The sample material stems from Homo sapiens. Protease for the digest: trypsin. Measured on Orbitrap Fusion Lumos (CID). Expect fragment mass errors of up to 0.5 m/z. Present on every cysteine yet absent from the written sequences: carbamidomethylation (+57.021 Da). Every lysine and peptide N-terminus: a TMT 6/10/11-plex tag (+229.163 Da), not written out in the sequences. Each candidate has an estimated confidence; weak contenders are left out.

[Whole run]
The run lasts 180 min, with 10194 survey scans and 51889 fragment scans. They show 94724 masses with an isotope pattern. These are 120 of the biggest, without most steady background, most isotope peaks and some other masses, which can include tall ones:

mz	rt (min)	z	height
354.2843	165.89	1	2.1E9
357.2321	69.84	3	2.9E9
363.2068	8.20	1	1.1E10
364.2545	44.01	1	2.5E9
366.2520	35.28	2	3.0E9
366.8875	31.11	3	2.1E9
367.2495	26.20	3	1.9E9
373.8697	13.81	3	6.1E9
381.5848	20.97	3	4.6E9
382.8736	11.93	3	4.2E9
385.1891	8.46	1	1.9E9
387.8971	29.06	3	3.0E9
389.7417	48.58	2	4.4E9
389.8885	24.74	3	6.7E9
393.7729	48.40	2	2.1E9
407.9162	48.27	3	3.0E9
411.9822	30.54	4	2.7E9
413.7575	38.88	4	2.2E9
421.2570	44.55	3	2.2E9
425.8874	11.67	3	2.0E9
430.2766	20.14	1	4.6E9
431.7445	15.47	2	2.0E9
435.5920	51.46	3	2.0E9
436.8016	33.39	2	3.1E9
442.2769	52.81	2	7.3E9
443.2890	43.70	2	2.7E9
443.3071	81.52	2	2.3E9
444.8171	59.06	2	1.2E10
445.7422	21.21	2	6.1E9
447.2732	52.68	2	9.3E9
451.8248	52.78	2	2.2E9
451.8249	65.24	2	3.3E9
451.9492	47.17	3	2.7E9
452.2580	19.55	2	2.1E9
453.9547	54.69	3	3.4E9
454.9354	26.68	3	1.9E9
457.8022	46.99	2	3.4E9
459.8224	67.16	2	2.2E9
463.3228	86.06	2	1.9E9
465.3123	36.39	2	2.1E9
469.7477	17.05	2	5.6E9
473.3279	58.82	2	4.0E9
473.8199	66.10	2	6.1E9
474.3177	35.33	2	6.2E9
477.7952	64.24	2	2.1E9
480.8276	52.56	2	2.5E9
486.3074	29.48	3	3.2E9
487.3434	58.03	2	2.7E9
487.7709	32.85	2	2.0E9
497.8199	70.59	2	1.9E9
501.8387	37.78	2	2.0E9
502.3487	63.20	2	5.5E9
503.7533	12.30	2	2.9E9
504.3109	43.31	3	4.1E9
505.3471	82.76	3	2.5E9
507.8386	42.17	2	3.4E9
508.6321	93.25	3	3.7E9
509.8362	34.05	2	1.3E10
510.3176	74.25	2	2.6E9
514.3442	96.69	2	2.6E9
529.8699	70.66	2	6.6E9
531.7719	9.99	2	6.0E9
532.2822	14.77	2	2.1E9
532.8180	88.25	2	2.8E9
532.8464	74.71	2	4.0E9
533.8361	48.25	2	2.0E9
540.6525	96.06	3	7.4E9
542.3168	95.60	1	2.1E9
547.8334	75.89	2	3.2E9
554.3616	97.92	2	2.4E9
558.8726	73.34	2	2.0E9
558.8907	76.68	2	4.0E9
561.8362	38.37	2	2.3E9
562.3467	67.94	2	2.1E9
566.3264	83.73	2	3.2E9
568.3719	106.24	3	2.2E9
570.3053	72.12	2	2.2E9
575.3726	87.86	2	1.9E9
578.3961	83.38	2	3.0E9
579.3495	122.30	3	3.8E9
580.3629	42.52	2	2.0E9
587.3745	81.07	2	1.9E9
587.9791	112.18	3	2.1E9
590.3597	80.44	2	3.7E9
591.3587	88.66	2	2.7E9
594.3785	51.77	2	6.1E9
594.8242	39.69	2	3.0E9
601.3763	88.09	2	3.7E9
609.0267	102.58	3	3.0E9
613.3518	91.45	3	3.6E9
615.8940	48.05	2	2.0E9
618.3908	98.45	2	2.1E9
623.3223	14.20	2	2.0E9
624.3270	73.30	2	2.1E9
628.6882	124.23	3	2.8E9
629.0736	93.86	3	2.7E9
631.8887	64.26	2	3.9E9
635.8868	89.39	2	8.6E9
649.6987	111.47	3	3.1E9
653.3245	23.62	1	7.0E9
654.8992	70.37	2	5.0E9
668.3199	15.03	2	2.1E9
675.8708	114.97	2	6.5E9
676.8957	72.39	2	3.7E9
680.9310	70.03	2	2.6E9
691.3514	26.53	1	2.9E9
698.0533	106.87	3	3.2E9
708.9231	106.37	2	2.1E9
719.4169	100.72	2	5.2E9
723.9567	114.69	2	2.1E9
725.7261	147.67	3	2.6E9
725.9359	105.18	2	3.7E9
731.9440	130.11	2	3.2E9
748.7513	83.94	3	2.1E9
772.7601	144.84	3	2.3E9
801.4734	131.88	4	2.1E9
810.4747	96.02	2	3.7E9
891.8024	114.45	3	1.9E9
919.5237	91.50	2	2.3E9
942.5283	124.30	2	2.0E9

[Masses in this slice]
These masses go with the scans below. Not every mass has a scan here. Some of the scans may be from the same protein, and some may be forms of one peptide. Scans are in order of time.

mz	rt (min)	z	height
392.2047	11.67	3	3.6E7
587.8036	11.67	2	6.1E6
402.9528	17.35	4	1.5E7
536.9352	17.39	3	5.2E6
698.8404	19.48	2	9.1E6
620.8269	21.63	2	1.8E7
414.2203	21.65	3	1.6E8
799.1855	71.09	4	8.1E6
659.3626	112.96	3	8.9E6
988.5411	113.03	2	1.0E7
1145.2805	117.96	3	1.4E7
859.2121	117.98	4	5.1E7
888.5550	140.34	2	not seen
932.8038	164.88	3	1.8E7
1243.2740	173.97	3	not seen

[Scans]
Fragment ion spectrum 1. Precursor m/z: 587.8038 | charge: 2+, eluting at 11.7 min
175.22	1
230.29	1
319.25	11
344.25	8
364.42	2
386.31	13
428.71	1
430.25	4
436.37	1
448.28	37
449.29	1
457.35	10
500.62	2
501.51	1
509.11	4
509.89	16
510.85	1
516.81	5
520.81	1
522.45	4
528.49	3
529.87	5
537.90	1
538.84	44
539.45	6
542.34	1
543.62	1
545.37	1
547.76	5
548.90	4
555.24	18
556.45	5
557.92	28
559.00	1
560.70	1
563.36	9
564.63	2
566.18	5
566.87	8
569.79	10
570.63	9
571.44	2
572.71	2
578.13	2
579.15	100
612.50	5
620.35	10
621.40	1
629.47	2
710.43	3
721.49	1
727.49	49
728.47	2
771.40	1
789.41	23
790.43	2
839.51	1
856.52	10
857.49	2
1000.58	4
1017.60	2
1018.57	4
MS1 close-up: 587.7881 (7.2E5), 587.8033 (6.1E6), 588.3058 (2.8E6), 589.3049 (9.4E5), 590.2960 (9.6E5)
Annotation: y1+ 175.22 | y3+ 319.25 | b1+ 386.31 | y4-H2O+ 430.25 | y4+ 448.28 | y4+ isotope 449.29 | y5+ 563.36 | prec-H2O++ 579.15 | b3+ 612.50 | b4-NH3+ 710.43 | b4+ 727.49 | b4+ isotope 728.47 | y7+ 789.41 | y7+ isotope 790.43 | b5+ 856.52 | b5+ isotope 857.49 | b7+ 1000.58
Sequences that fit:
1. RPEDESGR, confident, 99%

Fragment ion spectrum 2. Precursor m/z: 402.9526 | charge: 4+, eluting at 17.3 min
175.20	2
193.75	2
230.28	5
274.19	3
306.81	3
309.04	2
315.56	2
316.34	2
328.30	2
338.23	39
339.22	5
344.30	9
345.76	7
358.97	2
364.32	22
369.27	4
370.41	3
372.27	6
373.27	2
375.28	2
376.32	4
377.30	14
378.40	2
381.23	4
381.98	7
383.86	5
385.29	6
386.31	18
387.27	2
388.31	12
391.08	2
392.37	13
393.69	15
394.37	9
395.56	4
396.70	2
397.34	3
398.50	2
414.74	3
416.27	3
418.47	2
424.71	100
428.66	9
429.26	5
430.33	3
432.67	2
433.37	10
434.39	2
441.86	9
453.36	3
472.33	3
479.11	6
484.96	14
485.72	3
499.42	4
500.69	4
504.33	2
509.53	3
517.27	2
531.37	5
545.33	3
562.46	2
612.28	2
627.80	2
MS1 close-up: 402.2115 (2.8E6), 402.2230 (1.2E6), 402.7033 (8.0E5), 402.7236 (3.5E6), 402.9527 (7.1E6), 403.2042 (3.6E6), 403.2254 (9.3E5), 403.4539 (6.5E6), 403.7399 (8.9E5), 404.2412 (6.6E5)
Annotation: y1+ 175.20 | y2+ 338.23 | b4++ 364.32 | y6++ 377.30 | b1+ 386.31 | b1+ isotope 387.27 | b9+++ 424.71 | b5++ 428.66 | y7++ 441.86
Sequences that fit:
1. RPEDESGRDYR, confident, 99%

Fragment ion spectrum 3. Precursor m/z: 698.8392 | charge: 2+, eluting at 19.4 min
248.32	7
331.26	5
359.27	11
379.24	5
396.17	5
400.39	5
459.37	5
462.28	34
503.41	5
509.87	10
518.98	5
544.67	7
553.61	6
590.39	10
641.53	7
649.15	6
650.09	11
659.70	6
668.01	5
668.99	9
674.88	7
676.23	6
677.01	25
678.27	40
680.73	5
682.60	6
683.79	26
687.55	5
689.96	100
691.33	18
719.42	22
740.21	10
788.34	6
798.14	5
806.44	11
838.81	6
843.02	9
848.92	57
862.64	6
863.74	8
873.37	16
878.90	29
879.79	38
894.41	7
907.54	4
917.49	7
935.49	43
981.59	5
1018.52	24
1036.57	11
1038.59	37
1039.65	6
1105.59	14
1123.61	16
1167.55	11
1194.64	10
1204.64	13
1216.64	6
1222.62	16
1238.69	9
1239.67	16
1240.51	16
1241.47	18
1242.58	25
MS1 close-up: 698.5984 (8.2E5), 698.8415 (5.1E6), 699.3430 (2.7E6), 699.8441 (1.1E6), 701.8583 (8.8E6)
Annotation: a1+ 331.26 | b1+ 359.27 | y4+ 462.28 | b3+ 503.41 | b4+ 590.39 | y6+ 678.27 | prec-H2O++ 689.96 | b5+ 719.42 | b6-H2O+ 788.34 | b6+ 806.44 | y8+ 894.41 | a7+ 907.54 | b7-H2O+ 917.49 | b7+ 935.49 | y9+ 981.59 | b8-H2O+ 1018.52 | b8+ 1036.57 | y10+ 1038.59 | y10+ isotope 1039.65 | b9-H2O+ 1105.59 | b9+ 1123.61 | a10+ 1194.64 | b10-H2O+ 1204.64 | b10+ 1222.62
Sequences that fit:
1. EGSSESETSVR, confident, 99%

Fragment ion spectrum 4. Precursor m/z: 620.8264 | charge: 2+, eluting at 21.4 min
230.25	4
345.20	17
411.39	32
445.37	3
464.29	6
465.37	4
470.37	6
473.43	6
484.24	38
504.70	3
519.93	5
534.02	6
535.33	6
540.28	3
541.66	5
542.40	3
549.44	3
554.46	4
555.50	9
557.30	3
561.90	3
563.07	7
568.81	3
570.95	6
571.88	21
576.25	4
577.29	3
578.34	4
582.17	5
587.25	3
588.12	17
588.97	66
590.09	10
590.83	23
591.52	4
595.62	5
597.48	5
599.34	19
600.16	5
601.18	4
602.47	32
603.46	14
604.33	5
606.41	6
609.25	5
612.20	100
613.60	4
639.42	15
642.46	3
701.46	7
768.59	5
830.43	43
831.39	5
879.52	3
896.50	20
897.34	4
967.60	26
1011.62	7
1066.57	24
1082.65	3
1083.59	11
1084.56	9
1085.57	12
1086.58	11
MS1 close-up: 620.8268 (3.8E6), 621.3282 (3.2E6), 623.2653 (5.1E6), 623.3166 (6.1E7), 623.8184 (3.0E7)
Annotation: b1+ 345.20 | y3+ 411.39 | a2+ 445.37 | b2+ 473.43 | b6++ 484.24 | y4+ 540.28 | b3+ 602.47 | b3+ isotope 603.46 | prec-H2O++ 612.20 | y5+ 639.42 | b4+ 701.46 | y6+ 768.59 | b5+ 830.43 | b5+ isotope 831.39 | y7-NH3+ 879.52 | y7+ 896.50 | y7+ isotope 897.34 | b6+ 967.60 | b7+ 1066.57
Sequences that fit:
1. DQEVEHVR, confident, 99%

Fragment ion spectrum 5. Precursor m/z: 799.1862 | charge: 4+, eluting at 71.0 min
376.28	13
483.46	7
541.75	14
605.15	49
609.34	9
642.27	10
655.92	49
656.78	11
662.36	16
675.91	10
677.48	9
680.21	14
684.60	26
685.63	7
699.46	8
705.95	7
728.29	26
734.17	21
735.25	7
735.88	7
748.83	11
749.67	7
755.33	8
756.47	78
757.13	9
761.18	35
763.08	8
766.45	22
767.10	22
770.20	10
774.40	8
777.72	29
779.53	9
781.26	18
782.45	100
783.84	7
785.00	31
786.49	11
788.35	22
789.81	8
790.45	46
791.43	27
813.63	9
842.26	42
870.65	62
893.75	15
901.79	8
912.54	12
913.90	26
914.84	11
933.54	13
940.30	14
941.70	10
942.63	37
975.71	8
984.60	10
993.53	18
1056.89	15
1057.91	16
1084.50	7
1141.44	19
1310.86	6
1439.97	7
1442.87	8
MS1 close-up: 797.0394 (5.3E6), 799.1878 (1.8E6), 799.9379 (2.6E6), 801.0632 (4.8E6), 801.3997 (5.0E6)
Annotation: y1+ 376.28 | y7++ or b10++ 605.15 | b11++ 655.92 | y8++ or y17+++ 662.36 | y4+ 677.48 | b12++ 684.60 | b4+ 699.46 | b13++ 728.29 | b14++ 756.47 | y21+++ 761.18 | b15++ 785.00 | b16++ or y12++ 813.63 | y13++ 842.26 | y14++ 870.65 | y15++ 913.90 | b26+++ 940.30 | y16++ 942.63 | y19++ 1056.89 | y21++ 1141.44 | b11+ 1310.86
Sequences that fit:
1. RVTLLTPAGATGSGGGTSGDSSKGEDK, confident, 99%

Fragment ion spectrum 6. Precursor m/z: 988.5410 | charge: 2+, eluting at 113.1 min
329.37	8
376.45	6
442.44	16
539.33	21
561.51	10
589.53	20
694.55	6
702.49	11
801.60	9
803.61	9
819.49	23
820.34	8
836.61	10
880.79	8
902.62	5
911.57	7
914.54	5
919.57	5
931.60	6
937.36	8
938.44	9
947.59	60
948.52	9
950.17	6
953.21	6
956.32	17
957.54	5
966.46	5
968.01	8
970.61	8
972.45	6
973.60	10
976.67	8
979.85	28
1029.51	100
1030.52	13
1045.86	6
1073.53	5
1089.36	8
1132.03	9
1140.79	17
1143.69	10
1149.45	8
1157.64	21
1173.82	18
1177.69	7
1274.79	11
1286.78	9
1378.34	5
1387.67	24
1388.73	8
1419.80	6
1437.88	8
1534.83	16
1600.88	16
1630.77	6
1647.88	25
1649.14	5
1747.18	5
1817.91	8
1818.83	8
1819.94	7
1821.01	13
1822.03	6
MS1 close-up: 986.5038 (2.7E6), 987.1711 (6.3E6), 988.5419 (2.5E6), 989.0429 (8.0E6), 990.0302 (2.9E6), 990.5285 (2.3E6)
Annotation: b1+ 329.37 | y1+ 376.45 | b2+ 442.44 | y2+ 539.33 | a3+ 561.51 | b3+ 589.53 | y9++ 694.55 | y3+ 702.49 | b5-H2O+ 801.60 | y4+ 803.61 | b5+ 819.49 | b5+ isotope 820.34 | y5-H2O+ 914.54 | a6+ 919.57 | b6+ 947.59 | b6+ isotope 948.52 | prec-H2O++ 979.85 | y6+ 1029.51 | y6+ isotope 1030.52 | y7-NH3+ 1140.79 | y7+ 1157.64 | b8+ 1173.82 | b9+ 1274.79 | y8+ 1286.78 | y9+ 1387.67 | y9+ isotope 1388.73 | b10-H2O+ 1419.80 | b10+ 1437.88 | y10+ 1534.83 | b11+ 1600.88 | y11-NH3+ 1630.77 | y11+ 1647.88
Sequences that fit:
1. VLFTEQPETYYK, confident, 99%

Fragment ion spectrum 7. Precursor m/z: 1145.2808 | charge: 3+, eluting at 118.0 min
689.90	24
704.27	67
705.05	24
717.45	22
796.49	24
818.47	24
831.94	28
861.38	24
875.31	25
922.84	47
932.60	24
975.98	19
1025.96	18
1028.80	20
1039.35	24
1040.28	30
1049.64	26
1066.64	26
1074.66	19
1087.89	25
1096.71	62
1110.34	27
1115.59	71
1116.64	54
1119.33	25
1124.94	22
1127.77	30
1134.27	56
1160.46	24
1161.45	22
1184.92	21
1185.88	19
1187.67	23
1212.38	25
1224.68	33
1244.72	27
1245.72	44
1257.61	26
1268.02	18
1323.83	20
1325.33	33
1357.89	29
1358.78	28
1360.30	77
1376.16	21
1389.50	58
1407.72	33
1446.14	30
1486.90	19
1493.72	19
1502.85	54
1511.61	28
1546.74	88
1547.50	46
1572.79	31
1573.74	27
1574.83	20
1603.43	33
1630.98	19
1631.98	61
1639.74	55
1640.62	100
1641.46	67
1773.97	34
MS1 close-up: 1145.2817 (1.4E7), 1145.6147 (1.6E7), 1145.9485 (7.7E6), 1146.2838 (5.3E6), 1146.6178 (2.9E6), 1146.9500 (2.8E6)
Annotation: b9++ 704.27 | b5+ 717.45 | b13++ 875.31 | y16++ 922.84 | b16++ 1039.35 | b8+ 1049.64 | y9+ 1115.59 | y9+ isotope 1116.64 | b18++ 1160.46 | y10+ 1244.72 | y20++ 1257.61 | b20++ 1268.02 | y11+ 1357.89 | y11+ isotope 1358.78 | b10-NH3+ 1486.90 | y26++ 1546.74 | y13+ 1572.79 | y13+ isotope 1573.74
Sequences that fit:
1. LASSEGFQKPSASLSQLESQNQLLQER, confident, 99%

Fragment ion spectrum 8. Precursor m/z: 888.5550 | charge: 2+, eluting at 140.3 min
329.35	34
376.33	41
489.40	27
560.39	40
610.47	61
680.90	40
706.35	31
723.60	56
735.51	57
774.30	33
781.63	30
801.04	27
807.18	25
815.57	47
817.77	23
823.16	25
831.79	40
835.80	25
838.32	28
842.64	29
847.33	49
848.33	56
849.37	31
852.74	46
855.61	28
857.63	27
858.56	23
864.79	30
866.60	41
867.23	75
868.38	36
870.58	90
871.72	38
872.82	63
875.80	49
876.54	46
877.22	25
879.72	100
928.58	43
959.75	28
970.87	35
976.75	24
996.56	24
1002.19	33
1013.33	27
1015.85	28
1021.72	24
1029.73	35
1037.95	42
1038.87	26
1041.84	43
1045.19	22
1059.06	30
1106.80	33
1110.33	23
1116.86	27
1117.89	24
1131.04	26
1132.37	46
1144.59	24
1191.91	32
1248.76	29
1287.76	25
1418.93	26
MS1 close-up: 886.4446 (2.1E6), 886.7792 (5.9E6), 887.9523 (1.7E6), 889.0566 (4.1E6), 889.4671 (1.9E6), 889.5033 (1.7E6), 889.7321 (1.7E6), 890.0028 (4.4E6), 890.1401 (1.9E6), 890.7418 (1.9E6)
Annotation: y1+ 376.33 | y2+ 489.40 | y4+ 735.51 | b5+ 815.57 | y5+ 848.33 | y5+ isotope 849.37 | prec-H2O++ 879.72 | b6+ 928.58 | b7+ 1041.84 | y8+ 1191.91 | b9+ 1287.76 | y10+ 1418.93
Sequences that fit:
1. QQVTEIIFVLK, confident, 99%

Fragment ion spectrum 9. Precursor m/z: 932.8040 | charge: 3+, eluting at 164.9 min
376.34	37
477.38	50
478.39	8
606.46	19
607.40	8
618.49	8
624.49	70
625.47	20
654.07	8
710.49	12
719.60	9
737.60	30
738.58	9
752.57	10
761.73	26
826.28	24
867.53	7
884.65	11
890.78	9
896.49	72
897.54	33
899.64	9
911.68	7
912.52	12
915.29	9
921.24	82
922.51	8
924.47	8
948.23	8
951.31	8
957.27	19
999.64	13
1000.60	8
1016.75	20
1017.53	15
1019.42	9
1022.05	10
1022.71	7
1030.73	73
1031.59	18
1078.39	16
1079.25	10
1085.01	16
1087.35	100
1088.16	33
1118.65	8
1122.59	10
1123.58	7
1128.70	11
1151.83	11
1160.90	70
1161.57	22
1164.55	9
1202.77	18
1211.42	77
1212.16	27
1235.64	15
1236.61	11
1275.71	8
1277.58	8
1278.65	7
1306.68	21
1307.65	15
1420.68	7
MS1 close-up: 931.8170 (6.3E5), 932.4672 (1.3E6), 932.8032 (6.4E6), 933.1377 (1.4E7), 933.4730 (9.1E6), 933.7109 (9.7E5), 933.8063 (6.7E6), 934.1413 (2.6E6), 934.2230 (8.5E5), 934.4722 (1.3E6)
Annotation: y1+ 376.34 | y2+ 477.38 | y2+ isotope 478.39 | y3-H2O+ 606.46 | b8++ 618.49 | y3+ 624.49 | y3+ isotope 625.47 | b9++ 654.07 | b4+ 710.49 | y4-H2O+ 719.60 | y4+ 737.60 | y4+ isotope 738.58 | b11-H2O++ 752.57 | b11++ 761.73 | y5-NH3+ 867.53 | y5+ 884.65 | b5+ 896.49 | b5+ isotope 897.54 | b13++ 899.64 | b14-H2O++ 948.23 | y14++ 951.31 | b14++ 957.27 | y6+ 999.64 | y6+ isotope 1000.60 | b15++ 1030.73 | b16++ 1087.35 | b7+ 1122.59 | b7+ isotope 1123.58 | y7+ 1128.70 | b17-H2O++ 1151.83 | b17++ 1160.90 | b18++ 1211.42 | b8+ 1235.64 | b8+ isotope 1236.61 | y8+ 1275.71 | b9+ 1306.68 | b9+ isotope 1307.65 | b10+ 1420.68
Sequences that fit:
1. FDSMWPELANTFEDFLFTK, confident, 99%

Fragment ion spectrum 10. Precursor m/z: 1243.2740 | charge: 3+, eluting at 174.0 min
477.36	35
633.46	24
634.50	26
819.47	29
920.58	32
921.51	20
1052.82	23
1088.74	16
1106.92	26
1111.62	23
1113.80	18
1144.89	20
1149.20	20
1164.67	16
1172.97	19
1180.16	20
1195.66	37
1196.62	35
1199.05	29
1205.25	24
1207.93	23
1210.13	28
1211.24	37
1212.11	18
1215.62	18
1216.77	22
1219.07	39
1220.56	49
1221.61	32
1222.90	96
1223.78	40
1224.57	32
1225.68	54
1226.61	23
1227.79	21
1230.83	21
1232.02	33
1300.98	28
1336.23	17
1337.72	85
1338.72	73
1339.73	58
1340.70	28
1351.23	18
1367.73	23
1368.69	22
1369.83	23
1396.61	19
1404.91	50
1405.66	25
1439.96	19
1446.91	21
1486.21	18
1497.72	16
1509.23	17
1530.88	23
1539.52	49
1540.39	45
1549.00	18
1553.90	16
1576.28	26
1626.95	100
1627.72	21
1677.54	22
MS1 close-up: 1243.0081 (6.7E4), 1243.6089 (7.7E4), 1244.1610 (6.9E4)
Annotation: y2+ 477.36 | y4+ 633.46 | y5+ 819.47 | y6+ 920.58 | y6+ isotope 921.51 | y17++ 1088.74 | b8+ 1111.62 | y8+ 1164.67 | y9+ 1221.61 | b10+ 1337.72 | b10+ isotope 1338.72 | y10+ 1368.69 | y10+ isotope 1369.83 | b23++ 1404.91 | y23++ 1439.96 | y11+ 1497.72
Sequences that fit:
1. SGTIFDNFLITNDEAYAEEFGN[+0.9840]ETWGVTK, tentative, 55%
2. SGTIFDNFLITNDEAYAEEFGNETWGVTK as its M+1 isotope, doubtful, 15%
3. SGTIFDN[+0.9840]FLITNDEAYAEEFGNETWGVTK, doubtful, 10%

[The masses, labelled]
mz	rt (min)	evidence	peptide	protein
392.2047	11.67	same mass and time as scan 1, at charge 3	RPEDESGR	UPF3B
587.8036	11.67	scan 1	RPEDESGR	UPF3B
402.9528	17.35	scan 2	RPEDESGRDYR	UPF3B
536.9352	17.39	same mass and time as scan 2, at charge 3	RPEDESGRDYR	UPF3B
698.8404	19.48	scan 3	EGSSESETSVR	CGN
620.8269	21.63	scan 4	DQEVEHVR	CGN
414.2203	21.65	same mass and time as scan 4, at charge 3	DQEVEHVR	CGN
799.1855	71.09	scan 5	RVTLLTPAGATGSGGGTSGDSSKGEDK	UPF3B
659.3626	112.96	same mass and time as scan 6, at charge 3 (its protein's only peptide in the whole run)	VLFTEQPETYYK	INTS1 (rests on one peptide)
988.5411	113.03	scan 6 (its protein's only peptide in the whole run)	VLFTEQPETYYK	INTS1 (rests on one peptide)
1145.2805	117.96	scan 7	LASSEGFQKPSASLSQLESQNQLLQER	CGN
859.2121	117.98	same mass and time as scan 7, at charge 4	LASSEGFQKPSASLSQLESQNQLLQER	CGN
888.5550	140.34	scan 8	QQVTEIIFVLK	MON2
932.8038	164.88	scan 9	FDSMWPELANTFEDFLFTK	MON2
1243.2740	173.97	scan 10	SGTIFDNFLITNDEAYAEEFGN[+0.9840]ETWGVTK (modification uncertain)	CALR

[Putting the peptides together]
- Scans 1, 2 and 5: 3 peptides of Regulator of nonsense transcripts 3B (UPF3B, Q9BZI7). These scans cover residues 13-39 and 336-346 of its 483 residues.
- Scans 3, 4 and 7: 3 peptides of Cingulin (CGN, Q9P2M7). These scans cover residues 324-334, 512-519 and 1034-1060 of its 1203 residues.
- Scans 8 and 9: 2 peptides of Protein MON2 homolog (MON2, Q7Z3U7). These scans cover residues 1486-1504 and 1637-1647 of its 1717 residues.